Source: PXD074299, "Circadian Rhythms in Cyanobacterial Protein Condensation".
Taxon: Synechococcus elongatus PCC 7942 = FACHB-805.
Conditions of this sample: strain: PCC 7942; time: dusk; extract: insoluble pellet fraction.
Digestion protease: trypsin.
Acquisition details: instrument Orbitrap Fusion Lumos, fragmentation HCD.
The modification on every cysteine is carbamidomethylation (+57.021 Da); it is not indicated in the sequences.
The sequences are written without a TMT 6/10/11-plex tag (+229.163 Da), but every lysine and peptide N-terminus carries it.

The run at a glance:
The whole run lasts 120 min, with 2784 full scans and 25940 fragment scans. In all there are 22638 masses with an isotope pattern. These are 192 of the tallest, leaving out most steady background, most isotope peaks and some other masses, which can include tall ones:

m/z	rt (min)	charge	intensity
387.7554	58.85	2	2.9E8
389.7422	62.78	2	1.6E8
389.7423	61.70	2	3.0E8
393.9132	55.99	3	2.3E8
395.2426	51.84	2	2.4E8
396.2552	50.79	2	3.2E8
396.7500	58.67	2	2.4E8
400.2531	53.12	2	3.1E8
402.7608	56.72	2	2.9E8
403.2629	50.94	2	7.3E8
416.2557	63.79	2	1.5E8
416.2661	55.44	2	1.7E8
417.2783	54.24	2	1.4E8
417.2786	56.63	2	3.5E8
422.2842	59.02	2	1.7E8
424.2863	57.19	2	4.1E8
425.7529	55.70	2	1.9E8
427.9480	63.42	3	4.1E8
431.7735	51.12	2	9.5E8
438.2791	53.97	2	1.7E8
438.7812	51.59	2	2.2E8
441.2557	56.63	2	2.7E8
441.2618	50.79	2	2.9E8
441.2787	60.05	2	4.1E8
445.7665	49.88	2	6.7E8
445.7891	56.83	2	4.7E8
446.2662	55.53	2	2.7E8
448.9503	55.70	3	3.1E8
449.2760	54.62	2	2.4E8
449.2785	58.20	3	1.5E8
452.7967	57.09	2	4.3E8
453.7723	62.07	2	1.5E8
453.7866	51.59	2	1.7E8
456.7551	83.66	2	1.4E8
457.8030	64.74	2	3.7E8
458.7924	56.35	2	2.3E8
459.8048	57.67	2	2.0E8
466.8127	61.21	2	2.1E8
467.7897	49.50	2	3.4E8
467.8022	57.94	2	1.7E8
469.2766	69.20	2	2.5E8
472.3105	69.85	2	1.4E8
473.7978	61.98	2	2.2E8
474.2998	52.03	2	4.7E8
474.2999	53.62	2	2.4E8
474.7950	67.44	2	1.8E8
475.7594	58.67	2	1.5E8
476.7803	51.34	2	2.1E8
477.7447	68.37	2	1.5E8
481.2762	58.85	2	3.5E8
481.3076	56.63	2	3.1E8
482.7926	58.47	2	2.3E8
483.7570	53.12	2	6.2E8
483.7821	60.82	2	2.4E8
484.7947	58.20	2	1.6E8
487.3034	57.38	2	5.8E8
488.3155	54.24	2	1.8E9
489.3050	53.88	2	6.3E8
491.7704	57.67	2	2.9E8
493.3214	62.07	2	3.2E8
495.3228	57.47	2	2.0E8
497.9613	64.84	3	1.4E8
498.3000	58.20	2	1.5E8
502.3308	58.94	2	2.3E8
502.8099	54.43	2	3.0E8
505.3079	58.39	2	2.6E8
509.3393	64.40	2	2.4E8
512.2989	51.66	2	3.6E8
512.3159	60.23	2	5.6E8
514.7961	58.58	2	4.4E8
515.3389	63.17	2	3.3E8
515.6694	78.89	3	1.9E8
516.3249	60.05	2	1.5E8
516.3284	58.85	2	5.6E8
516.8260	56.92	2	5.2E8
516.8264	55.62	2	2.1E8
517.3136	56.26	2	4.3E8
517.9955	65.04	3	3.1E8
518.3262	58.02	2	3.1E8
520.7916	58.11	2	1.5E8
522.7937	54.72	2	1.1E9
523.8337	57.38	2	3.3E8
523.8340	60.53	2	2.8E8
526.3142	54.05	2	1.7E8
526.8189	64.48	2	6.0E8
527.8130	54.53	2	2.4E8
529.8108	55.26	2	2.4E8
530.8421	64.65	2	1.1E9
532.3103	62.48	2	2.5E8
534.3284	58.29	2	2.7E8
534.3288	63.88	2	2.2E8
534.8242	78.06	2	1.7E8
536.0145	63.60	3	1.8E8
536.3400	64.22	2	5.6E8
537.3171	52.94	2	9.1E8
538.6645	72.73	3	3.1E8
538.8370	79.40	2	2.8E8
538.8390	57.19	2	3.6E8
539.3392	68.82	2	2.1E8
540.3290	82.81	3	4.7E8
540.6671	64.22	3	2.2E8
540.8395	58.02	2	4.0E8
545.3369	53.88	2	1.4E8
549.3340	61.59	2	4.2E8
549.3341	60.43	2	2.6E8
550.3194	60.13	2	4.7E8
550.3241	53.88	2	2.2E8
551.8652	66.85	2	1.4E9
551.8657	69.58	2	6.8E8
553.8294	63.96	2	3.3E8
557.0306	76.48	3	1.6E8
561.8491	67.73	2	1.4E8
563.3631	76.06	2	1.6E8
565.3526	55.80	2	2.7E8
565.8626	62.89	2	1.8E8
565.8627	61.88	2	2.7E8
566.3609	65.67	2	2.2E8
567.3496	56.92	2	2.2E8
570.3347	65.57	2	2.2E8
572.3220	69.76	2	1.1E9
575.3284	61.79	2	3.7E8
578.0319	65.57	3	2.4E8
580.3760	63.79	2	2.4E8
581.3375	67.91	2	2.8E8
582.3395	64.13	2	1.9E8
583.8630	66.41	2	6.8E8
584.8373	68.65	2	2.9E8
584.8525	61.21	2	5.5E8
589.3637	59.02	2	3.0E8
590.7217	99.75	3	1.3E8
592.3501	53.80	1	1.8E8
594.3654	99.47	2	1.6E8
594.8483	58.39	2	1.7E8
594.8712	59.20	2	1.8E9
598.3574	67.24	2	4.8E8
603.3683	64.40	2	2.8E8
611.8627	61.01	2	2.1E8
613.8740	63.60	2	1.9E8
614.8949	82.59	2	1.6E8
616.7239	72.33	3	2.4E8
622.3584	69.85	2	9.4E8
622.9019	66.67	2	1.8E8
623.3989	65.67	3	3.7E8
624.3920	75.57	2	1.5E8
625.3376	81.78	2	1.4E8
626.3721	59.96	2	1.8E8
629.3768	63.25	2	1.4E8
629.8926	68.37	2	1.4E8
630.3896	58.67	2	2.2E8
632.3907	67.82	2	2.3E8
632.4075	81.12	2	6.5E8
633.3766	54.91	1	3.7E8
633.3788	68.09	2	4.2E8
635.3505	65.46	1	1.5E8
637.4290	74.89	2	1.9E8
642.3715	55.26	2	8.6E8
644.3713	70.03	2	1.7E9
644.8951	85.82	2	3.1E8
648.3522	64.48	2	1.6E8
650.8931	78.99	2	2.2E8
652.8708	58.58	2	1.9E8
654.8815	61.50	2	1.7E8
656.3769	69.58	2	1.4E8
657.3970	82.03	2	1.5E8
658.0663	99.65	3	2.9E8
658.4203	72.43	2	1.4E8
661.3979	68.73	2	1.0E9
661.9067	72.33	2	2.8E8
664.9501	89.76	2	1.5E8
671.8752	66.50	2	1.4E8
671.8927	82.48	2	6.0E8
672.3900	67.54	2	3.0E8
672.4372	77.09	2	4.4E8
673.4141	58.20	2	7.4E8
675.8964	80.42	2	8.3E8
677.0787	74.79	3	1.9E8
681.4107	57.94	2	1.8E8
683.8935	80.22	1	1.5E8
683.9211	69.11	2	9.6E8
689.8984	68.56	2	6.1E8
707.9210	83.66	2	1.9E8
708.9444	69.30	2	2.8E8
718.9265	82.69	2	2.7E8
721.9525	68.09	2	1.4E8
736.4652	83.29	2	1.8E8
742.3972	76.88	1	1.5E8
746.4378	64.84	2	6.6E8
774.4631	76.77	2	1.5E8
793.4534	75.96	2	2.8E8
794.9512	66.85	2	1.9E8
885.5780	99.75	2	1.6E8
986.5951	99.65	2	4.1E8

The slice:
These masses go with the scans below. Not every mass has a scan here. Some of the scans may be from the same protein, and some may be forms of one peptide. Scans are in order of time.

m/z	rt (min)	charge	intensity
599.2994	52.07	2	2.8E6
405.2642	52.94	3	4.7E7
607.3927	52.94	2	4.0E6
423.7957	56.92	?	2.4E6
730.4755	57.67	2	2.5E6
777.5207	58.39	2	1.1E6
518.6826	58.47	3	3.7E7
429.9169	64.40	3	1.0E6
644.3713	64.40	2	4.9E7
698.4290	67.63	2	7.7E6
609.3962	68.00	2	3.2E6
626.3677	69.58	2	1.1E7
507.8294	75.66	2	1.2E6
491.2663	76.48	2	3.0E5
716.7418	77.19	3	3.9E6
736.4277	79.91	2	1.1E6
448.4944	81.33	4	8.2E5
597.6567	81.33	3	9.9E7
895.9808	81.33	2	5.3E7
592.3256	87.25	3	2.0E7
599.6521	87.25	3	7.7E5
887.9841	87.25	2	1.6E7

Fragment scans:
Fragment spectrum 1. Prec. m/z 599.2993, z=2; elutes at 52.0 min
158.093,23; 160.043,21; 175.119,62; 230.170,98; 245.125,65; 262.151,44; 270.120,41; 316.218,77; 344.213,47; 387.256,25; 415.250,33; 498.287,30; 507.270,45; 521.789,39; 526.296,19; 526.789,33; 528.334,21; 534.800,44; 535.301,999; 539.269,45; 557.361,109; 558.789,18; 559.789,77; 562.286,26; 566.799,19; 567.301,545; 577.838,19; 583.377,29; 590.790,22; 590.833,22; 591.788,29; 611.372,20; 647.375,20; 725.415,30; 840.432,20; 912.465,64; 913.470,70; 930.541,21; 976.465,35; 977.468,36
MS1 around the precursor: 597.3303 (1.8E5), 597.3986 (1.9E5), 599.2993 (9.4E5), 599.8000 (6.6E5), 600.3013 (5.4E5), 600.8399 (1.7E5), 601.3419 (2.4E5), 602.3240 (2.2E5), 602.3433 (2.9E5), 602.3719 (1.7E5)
Fragment annotation: 567.301: parent-CH4SO^2 | 230.170: tag ion | 316.218: a1 | 245.125: y2-NH3 | 175.119: y1 | 344.213: b1 | 262.151: y2 | 415.250: b2 | 725.415: b6-CH4SO | 498.287: b3-CH4SO | 562.286: b3 | 387.256: a2 | 158.093: y1-NH3 | 590.790: parent-NH3^2 | 611.372: b4-CH4SO
Top hit: NAM[Oxidation]IGGM[Oxidation]SR
Confidence: highly likely, 90%
Alternatives: -
Source protein: Acyl-[acyl-carrier-protein]--UDP-N-acetylglucosamine O-acyltransferase (Synpcc7942_0931, Q31PQ8)

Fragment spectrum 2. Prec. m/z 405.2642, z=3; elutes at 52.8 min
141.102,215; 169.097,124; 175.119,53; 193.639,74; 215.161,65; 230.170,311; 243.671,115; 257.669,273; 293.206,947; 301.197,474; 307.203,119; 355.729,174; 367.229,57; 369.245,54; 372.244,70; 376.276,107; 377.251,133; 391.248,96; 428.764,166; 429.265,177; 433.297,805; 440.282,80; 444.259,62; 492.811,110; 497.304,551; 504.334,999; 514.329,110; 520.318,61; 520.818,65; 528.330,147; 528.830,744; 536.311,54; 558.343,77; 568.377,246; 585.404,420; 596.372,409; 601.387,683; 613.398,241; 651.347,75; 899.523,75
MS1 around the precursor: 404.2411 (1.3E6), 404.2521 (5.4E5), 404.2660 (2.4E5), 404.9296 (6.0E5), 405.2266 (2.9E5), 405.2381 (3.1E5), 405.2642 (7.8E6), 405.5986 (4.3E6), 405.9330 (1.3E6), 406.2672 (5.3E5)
Fragment annotation: 504.334: y3 | 433.297: y2 | 601.387: y4 | 497.304: b3-NH3 | 301.197: y4^2 | 585.404: a4 | 596.372: b4-NH3 | 230.170: tag ion | 257.669: b3^2 | 613.398: b4 | 141.102: internal PA-CO | 355.729: b5^2 | 169.097: internal PA | 307.203: b4^2 | 514.329: b3 | 376.276: y1 | 391.248: b6^2 | 440.282: b2-NH3 | 193.639: b1^2
Top hit: RAGVPAGK
Confidence: almost certain, 99%
Alternatives: -
Source protein: D-fructose 1,6-bisphosphatase class 2/sedoheptulose 1,7-bisphosphatase (Synpcc7942_0505, Q31QY2)

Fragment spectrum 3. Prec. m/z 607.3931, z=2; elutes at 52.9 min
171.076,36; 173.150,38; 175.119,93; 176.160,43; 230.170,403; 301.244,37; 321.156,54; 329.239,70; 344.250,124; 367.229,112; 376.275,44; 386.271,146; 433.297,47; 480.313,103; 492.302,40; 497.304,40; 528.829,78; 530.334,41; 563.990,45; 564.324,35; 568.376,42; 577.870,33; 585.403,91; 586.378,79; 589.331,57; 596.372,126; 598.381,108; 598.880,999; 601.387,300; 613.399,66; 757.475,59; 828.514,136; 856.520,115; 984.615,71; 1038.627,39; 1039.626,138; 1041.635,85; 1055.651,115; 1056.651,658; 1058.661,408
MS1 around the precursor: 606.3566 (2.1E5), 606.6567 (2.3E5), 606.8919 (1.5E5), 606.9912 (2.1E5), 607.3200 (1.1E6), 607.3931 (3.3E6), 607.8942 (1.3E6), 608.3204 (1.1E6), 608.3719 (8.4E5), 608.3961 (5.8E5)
Same neutral mass as scan 2, at another charge and at about the same time. Recurring here: that scan's b4, y1, y2 and y4.
Fragment annotation: 598.880: parent-NH3^2 | 230.170: tag ion | 601.387: y4 | 386.271: b1 | 828.514: y7 | 596.372: b4-NH3 | 585.403: a4 | 613.399: b4 | 757.475: y6 | 433.297: y2 | 376.275: y1 | 497.304: b3-NH3
Top hit: RAGVPAGK
Confidence: almost certain, 99%
Alternatives: -
Source protein: D-fructose 1,6-bisphosphatase class 2/sedoheptulose 1,7-bisphosphatase (Synpcc7942_0505, Q31QY2)

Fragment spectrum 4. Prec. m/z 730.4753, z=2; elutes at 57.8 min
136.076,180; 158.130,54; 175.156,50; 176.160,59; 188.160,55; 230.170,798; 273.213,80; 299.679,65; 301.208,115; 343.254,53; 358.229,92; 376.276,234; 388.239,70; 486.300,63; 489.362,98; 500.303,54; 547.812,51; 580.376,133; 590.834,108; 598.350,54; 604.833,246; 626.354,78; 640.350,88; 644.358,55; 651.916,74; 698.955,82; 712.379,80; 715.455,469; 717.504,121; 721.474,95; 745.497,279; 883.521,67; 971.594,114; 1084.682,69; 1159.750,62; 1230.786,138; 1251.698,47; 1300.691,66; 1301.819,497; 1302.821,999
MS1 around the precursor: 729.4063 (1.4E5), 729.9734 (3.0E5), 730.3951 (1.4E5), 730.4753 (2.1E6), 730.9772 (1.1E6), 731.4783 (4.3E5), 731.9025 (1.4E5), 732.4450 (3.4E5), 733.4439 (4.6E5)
Fragment annotation: 230.170: tag ion | 715.455: y4 | 745.497: b3 | 376.276: y1 | 580.376: y6^2 | 717.504: a3 | 301.208: b1 | 971.594: b5 | 489.362: y2 | 721.474: parent-H2O^2 | 358.229: y4^2 | 273.213: a1 | 388.239: b2 | 1084.682: b6 | 486.300: b5^2 | 1159.750: y6
Top hit: ASKPEIK
Confidence: almost certain, 99%
Alternatives: -
Source protein: Large ribosomal subunit protein uL23 (rplW, Q31L09)

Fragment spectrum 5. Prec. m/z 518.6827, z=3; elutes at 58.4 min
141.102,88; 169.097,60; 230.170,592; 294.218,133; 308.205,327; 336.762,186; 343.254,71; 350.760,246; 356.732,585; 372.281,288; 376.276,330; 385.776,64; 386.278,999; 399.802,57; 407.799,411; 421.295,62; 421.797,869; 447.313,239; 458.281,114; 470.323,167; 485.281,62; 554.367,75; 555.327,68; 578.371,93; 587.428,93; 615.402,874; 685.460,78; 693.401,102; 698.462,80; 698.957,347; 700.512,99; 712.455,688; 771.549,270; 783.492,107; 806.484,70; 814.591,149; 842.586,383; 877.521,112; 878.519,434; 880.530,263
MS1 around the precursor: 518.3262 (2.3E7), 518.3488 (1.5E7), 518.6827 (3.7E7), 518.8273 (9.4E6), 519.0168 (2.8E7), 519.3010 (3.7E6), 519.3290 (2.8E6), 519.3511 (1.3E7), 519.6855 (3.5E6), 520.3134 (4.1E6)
Fragment annotation: 386.278: b3^2 | 615.402: y4 | 421.797: b4^2 | 712.455: y5 | 230.170: tag ion | 356.732: y5^2 | 842.586: b4 | 376.276: y1 | 308.205: y4^2 | 771.549: b3 | 350.760: b2^2 | 447.313: y2 | 470.323: b5^2 | 814.591: a4 | 294.218: b1^2 | 783.492: y6 | 700.512: b2 | 587.428: b1 | 141.102: internal AP-CO | 554.367: b7^2 | 169.097: internal AP
Top hit: KLAAPPAAK
Confidence: almost certain, 99%
Alternatives: -
Source protein: D-fructose 1,6-bisphosphatase class 2/sedoheptulose 1,7-bisphosphatase (Synpcc7942_0505, Q31QY2)

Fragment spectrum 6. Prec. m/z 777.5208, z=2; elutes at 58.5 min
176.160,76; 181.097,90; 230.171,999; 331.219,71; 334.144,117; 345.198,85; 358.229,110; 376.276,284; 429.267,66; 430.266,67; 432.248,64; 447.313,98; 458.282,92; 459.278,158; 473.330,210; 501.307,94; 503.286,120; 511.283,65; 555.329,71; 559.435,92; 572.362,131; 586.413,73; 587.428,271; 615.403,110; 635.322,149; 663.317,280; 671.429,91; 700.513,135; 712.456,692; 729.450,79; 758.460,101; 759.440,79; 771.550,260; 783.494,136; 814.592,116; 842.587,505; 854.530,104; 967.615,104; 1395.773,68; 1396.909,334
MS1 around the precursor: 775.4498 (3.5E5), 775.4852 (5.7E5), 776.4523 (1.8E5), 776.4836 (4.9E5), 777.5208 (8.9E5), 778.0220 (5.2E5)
The same neutral mass as scan 5, in a different charge state and at about the same time. Recurring here: that scan's b2, b3, b4, y1, y2, y4, y5 and y6.
Fragment annotation: 230.171: tag ion | 712.456: y5 | 842.587: b4 | 376.276: y1 | 587.428: b1 | 771.550: b3 | 783.494: y6 | 700.513: b2 | 814.592: a4 | 615.403: y4 | 967.615: y8 | 854.530: y7 | 447.313: y2 | 559.435: a1
Top hit: KLAAPPAAK
Confidence: almost certain, 99%
Alternatives: -
Source protein: D-fructose 1,6-bisphosphatase class 2/sedoheptulose 1,7-bisphosphatase (Synpcc7942_0505, Q31QY2)

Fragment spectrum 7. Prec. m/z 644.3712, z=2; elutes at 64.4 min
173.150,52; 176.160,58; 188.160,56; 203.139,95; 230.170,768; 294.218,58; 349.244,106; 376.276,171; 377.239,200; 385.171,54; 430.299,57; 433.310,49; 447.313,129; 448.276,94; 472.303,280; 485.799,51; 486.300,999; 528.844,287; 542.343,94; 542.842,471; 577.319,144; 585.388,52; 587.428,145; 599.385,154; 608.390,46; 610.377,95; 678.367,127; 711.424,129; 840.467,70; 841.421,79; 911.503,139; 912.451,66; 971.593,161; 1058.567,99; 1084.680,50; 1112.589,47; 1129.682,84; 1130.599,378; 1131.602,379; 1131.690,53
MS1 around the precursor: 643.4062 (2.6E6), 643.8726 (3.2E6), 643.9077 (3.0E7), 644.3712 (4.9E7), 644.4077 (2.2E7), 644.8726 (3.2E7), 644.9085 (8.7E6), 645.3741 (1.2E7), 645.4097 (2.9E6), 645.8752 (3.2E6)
Fragment annotation: 230.170: tag ion | 377.239: b1 | 376.276: y1 | 577.319: b3 | 911.503: y6 | 711.424: y4 | 447.313: y2 | 678.367: b4 | 349.244: a1 | 610.377: y3 | 448.276: b2 | 840.467: y5
Top hit: FAETYAK
Confidence: almost certain, 99%
Alternatives: -
Source protein: Ferredoxin-thioredoxin reductase, catalytic chain (Synpcc7942_1734, Q31MF5)

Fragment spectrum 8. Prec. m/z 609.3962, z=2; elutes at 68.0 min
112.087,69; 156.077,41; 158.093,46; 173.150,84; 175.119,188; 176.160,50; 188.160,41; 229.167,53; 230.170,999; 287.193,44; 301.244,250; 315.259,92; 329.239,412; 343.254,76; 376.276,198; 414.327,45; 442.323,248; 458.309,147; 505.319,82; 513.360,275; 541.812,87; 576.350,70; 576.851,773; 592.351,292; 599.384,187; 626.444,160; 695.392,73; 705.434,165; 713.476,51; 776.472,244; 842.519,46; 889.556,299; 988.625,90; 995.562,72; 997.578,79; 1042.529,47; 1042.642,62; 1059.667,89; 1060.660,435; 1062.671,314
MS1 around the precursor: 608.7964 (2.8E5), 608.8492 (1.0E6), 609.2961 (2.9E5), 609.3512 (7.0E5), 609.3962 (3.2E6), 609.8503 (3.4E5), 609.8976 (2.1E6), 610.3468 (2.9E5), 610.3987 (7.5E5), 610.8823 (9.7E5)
Fragment annotation: 230.170: tag ion | 329.239: b1 | 889.556: y6 | 592.351: y3 | 513.360: b3 | 301.244: a1 | 442.323: b2 | 776.472: y5 | 376.276: y1 | 705.434: y4 | 626.444: b4 | 505.319: y2 | 713.476: b5 | 842.519: b6 | 414.327: a2
Top hit: VLAISEK
Confidence: almost certain, 99%
Alternatives: -
Source protein: D-fructose 1,6-bisphosphatase class 2/sedoheptulose 1,7-bisphosphatase (Synpcc7942_0505, Q31QY2)

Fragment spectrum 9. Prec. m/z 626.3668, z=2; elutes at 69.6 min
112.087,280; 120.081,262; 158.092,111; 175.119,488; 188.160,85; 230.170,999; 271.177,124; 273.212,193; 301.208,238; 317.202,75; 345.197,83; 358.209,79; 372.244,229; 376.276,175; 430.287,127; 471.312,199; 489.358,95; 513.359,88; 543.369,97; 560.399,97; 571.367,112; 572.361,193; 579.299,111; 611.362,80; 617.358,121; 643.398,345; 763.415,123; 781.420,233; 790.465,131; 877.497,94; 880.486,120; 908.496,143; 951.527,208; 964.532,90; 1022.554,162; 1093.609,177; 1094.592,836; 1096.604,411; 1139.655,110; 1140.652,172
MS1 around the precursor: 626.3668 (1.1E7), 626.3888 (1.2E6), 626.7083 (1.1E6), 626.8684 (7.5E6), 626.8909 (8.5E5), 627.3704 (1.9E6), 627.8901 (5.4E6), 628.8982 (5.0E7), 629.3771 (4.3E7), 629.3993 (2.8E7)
Fragment annotation: 230.170: tag ion | 175.119: y1 | 643.398: b5 | 112.087: R-NH3 immonium | 120.081: F immonium | 301.208: b1 | 781.420: y7 | 372.244: b2 | 951.527: y9 | 471.312: b3 | 572.361: b4 | 273.212: a1 | 790.465: b6 | 271.177: y2-NH3 | 763.415: y7-H2O | 617.358: parent-H2O^2 | 880.486: y8 | 158.092: y1-NH3 | 877.497: b7 | 964.532: b8 | 358.209: y3-NH3
Top hit: AAVTAFSSLR
Confidence: almost certain, 99%
Alternatives: -
Source protein: N-acetylmuramic acid 6-phosphate etherase (murQ, O33701)

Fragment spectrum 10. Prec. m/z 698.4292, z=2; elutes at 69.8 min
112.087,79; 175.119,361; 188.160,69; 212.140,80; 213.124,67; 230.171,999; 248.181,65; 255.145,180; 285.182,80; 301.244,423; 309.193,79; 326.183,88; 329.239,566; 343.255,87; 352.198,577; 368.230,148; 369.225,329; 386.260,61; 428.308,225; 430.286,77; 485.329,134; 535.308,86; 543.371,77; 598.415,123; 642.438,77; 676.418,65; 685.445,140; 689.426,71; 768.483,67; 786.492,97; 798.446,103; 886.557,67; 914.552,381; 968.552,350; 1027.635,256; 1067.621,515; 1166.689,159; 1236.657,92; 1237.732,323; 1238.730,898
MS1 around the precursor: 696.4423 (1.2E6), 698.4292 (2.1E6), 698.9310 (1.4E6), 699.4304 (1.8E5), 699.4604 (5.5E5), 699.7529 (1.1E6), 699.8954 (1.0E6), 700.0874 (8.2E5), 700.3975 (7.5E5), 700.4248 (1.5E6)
Fragment annotation: 230.171: tag ion | 352.198: y3-NH3 | 329.239: b1 | 1067.621: y10 | 301.244: a1 | 914.552: b7 | 175.119: y1 | 968.552: y9 | 369.225: y3 | 1027.635: b8 | 428.308: b2 | 255.145: y2-NH3 | 685.445: b5 | 485.329: b3 | 598.415: b4 | 798.446: y7 | 786.492: b6 | 112.087: R-NH3 immonium | 689.426: parent-H2O^2 | 886.557: a7 | 768.483: b6-H2O
Top hit: VVGLSTQLPPR
Confidence: almost certain, 99%
Alternatives: -
Source protein: Large ribosomal subunit protein uL23 (rplW, Q31L09)

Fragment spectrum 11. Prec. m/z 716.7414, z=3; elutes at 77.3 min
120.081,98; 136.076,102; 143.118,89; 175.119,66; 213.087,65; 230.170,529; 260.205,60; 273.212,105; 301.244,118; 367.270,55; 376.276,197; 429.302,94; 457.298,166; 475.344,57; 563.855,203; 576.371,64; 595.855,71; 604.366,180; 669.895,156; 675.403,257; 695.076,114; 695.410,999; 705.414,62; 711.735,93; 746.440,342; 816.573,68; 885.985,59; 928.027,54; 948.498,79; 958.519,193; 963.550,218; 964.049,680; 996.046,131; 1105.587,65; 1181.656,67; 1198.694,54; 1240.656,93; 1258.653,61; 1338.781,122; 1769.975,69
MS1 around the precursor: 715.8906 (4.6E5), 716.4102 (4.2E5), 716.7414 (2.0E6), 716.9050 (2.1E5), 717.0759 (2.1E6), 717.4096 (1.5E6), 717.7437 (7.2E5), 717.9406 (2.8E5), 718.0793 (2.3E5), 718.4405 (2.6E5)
Fragment annotation: 695.410: parent-CH4SO^3 | 230.170: tag ion | 746.440: b6 | 675.403: b5 | 563.855: y5-CH4SO^2 | 376.276: y1 | 958.519: b8 | 604.366: b4 | 457.298: b3 | 1338.781: y7-CH4SO | 136.076: Y immonium | 120.081: F immonium | 429.302: a3 | 595.855: y5^2 | 816.573: y3-CH4SO | 1105.587: b9 | 576.371: a4 | 367.270: y2^2
Top hit: GGLFAAPDFYM[Oxidation]KK
Confidence: almost certain, 99%
Alternatives: -
Source protein: D-fructose 1,6-bisphosphatase class 2/sedoheptulose 1,7-bisphosphatase (Synpcc7942_0505, Q31QY2)

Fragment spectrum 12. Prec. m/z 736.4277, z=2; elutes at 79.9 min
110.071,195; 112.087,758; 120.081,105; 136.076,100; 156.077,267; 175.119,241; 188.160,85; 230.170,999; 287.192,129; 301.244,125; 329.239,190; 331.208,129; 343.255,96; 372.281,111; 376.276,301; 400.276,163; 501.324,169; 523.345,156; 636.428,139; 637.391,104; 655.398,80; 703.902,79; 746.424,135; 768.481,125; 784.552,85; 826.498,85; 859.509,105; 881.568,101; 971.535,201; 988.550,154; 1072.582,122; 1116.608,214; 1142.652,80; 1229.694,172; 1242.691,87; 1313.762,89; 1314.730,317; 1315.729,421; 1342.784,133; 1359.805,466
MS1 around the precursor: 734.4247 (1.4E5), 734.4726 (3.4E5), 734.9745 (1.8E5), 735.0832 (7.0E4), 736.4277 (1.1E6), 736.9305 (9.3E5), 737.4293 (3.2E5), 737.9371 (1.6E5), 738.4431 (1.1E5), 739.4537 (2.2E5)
Fragment annotation: 230.170: tag ion | 112.087: R-NH3 immonium | 175.119: y1 | 971.535: y9 | 501.324: b3 | 400.276: b2 | 331.208: y3 | 287.192: b1 | 768.481: b6 | 1072.582: y10 | 372.281: a2 | 637.391: b5-H2O | 881.568: b7 | 655.398: b5
Top hit: GITPGLLMEGVR
Confidence: almost certain, 99%
Alternatives: -
Source protein: D-fructose 1,6-bisphosphatase class 2/sedoheptulose 1,7-bisphosphatase (Synpcc7942_0505, Q31QY2)

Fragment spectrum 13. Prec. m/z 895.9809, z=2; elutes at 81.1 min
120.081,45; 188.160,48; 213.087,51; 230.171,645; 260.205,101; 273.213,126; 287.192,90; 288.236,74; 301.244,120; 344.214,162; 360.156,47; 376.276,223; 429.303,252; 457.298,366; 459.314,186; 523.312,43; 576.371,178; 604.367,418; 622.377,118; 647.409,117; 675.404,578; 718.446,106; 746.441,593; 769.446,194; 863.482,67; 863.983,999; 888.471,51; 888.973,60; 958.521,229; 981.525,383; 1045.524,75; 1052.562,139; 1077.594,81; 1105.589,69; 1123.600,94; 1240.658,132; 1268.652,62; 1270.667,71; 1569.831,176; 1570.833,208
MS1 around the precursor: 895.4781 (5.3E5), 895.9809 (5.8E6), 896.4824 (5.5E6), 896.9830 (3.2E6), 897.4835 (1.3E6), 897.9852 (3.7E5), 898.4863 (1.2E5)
Against scan 11, this peptide measures about 357.26 Da lighter. Recurring here: scan 11's b3, b4, b5, b6, b8, b9 and y1.
Fragment annotation: 863.983: parent-CH4SO^2 | 230.171: tag ion | 746.441: b6 | 675.404: b5 | 604.367: b4 | 981.525: y6-CH4SO | 457.298: b3 | 429.303: a3 | 958.521: b8 | 376.276: y1 | 769.446: y4-CH4SO | 459.314: y2-CH4SO | 576.371: a4 | 344.214: b2 | 1052.562: y7-CH4SO | 1240.658: a10 | 622.377: y3-CH4SO | 647.409: a5 | 718.446: a6 | 1123.600: y8-CH4SO | 287.192: b1 | 1077.594: a9 | 1045.524: y6 | 1270.667: y9-CH4SO | 1105.589: b9 | 1268.652: b10 | 213.087: internal PD | 360.156: internal PDF | 120.081: F immonium | 523.312: y2
Top hit: GGLFAAPDFYM[Oxidation]K
Confidence: almost certain, 99%
Alternatives: -
Source protein: D-fructose 1,6-bisphosphatase class 2/sedoheptulose 1,7-bisphosphatase (Synpcc7942_0505, Q31QY2)

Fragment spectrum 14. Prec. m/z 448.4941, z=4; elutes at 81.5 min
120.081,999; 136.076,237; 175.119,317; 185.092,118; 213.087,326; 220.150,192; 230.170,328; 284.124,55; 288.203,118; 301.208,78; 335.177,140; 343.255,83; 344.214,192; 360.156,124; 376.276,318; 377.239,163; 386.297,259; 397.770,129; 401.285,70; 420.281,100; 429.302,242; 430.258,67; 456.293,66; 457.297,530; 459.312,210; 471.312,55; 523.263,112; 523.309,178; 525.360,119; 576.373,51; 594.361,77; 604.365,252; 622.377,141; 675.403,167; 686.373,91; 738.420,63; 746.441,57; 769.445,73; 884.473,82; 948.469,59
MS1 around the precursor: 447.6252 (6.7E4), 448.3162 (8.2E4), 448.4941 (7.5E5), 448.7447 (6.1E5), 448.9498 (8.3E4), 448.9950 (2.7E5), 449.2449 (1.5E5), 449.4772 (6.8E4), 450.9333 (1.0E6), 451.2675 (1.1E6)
Same neutral mass as scan 13, at another charge and at about the same time. Shared peaks include scan 13's b2, b3, b4, b5, b6, y1 and y2.
Fragment annotation: 120.081: F immonium | 457.297: b3 | 230.170: tag ion | 213.087: internal PD | 376.276: y1 | 604.365: b4 | 429.302: a3 | 136.076: Y immonium | 459.312: y2-CH4SO | 344.214: b2 | 523.309: y2 | 675.403: b5 | 622.377: y3-CH4SO | 335.177: y3-NH3^2 | 360.156: internal PDF | 185.092: internal PD-CO | 523.263: y6^2 | 686.373: y3 | 884.473: y5-CH4SO | 769.445: y4-CH4SO | 948.469: y5 | 746.441: b6 | 284.124: internal APD | 576.373: a4
Top hit: GGLFAAPDFYM[Oxidation]K
Confidence: almost certain, 99%
Alternatives: -
Source protein: D-fructose 1,6-bisphosphatase class 2/sedoheptulose 1,7-bisphosphatase (Synpcc7942_0505, Q31QY2)

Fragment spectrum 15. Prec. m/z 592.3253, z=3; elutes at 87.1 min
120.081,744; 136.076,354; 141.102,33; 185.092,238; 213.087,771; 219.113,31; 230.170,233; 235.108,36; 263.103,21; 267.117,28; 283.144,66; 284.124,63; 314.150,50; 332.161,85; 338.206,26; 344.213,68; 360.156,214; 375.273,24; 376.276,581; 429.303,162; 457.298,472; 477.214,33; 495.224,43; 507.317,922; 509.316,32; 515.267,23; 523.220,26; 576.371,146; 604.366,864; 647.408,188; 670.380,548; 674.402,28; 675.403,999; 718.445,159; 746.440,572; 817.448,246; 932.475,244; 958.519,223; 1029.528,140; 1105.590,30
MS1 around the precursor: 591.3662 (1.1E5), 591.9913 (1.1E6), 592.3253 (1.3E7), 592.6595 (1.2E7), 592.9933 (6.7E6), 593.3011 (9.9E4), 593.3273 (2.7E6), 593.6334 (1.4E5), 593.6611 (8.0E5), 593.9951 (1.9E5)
Against scan 13, this peptide measures about 15.99 Da lighter. Shared peaks include scan 13's b2, b3, b4, b5, b6, b8, b9 and y1. Shifted by that mass: that scan's y2 to 507.317, y6 to 1029.528.
Fragment annotation: 675.403: b5 | 507.317: y2 | 604.366: b4 | 213.087: internal PD | 120.081: F immonium | 376.276: y1 | 746.440: b6 | 670.380: y3 | 457.298: b3 | 136.076: Y immonium | 817.448: y4 | 932.475: y5 | 185.092: internal PD-CO | 230.170: tag ion | 958.519: b8 | 360.156: internal PDF | 647.408: a5 | 429.303: a3 | 718.445: a6 | 576.371: a4 | 1029.528: y6 | 344.213: b2 | 284.124: internal APD | 235.108: internal DF-CO | 219.113: internal FA | 1105.590: b9 | 523.220: internal PDFY | 515.267: y6^2 | 263.103: internal DF
Top hit: GGLFAAPDFYMK
Confidence: almost certain, 99%
Alternatives: -
Source protein: D-fructose 1,6-bisphosphatase class 2/sedoheptulose 1,7-bisphosphatase (Synpcc7942_0505, Q31QY2)

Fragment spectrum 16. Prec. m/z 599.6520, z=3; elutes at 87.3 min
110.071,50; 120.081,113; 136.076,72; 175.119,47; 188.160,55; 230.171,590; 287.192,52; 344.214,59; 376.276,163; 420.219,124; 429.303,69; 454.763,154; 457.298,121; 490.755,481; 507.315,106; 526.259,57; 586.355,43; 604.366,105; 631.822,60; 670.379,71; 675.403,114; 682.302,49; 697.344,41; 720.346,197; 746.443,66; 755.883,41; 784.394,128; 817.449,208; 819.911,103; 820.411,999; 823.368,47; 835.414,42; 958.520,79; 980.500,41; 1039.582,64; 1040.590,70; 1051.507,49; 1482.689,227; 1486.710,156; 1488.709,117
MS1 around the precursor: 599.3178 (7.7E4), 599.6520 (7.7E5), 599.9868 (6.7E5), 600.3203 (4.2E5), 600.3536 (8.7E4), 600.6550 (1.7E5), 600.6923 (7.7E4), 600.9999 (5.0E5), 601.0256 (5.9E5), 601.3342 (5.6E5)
Relative to scan 15, the neutral mass is about 21.98 Da heavier. Shared peaks include scan 15's b3, b4, b5, b6, y1, y2, y3 and y4. Shifted by that mass, divided by the ion's charge: scan 15's b8 to 980.500, y6 to 1051.507, y6^2 to 526.259.
Fragment annotation: 230.171: tag ion | 817.449: y4 | 376.276: y1 | 457.298: b3 | 675.403: b5 | 120.081: F immonium | 507.315: y2 | 604.366: b4 | 136.076: Y immonium | 670.379: y3 | 429.303: a3 | 746.443: b6 | 344.214: b2 | 526.259: y6^2 | 287.192: b1 | 1051.507: y6 | 586.355: b4-H2O | 755.883: y11^2 | 980.500: b8
Top hit: GGLFAAPDFYMK with a sodium ion in place of a proton (+21.982 Da) (unlocalised)
Confidence: highly likely, 90%
Alternatives: -
Source protein: D-fructose 1,6-bisphosphatase class 2/sedoheptulose 1,7-bisphosphatase (Synpcc7942_0505, Q31QY2)

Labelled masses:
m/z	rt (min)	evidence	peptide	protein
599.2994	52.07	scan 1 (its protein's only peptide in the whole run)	NAM[Oxidation]IGGM[Oxidation]SR	Acyl-[acyl-carrier-protein]--UDP-N-acetylglucosamine O-acyltransferase (Q31PQ8) (rests on one peptide)
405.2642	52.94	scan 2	RAGVPAGK	Synpcc7942_0505
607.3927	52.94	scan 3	RAGVPAGK	Synpcc7942_0505
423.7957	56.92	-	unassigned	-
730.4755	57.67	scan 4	ASKPEIK	rplW
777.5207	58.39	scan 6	KLAAPPAAK	Synpcc7942_0505
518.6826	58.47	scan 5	KLAAPPAAK	Synpcc7942_0505
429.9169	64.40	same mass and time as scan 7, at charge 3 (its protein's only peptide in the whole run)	FAETYAK	Ferredoxin-thioredoxin reductase, catalytic chain (Q31MF5) (rests on one peptide)
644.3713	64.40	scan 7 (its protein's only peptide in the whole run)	FAETYAK	Ferredoxin-thioredoxin reductase, catalytic chain (Q31MF5) (rests on one peptide)
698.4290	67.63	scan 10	VVGLSTQLPPR	rplW
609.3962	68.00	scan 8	VLAISEK	Synpcc7942_0505
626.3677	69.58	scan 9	AAVTAFSSLR	murQ
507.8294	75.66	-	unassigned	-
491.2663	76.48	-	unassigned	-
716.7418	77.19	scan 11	GGLFAAPDFYM[Oxidation]KK	Synpcc7942_0505
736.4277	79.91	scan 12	GITPGLLMEGVR	Synpcc7942_0505
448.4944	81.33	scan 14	GGLFAAPDFYM[Oxidation]K	Synpcc7942_0505
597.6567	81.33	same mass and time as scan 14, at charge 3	GGLFAAPDFYM[Oxidation]K	Synpcc7942_0505
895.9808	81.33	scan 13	GGLFAAPDFYM[Oxidation]K	Synpcc7942_0505
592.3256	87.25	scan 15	GGLFAAPDFYMK	Synpcc7942_0505
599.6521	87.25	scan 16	GGLFAAPDFYMK with a sodium ion in place of a proton (+21.982 Da) (unlocalised)	Synpcc7942_0505
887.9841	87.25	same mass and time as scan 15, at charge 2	GGLFAAPDFYMK	Synpcc7942_0505

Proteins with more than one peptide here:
- Scans 2, 3, 5, 6, 8, 11, 12, 13, 14, 15 and 16: 6 peptides of D-fructose 1,6-bisphosphatase class 2/sedoheptulose 1,7-bisphosphatase (Synpcc7942_0505, Q31QY2). These scans cover residues 81-88, 115-142 and 296-307 of its 345 residues.
- Scans 4 and 10: 2 peptides of Large ribosomal subunit protein uL23 (rplW, Q31L09). These scans cover residues 39-45 and 56-66 of its 100 residues.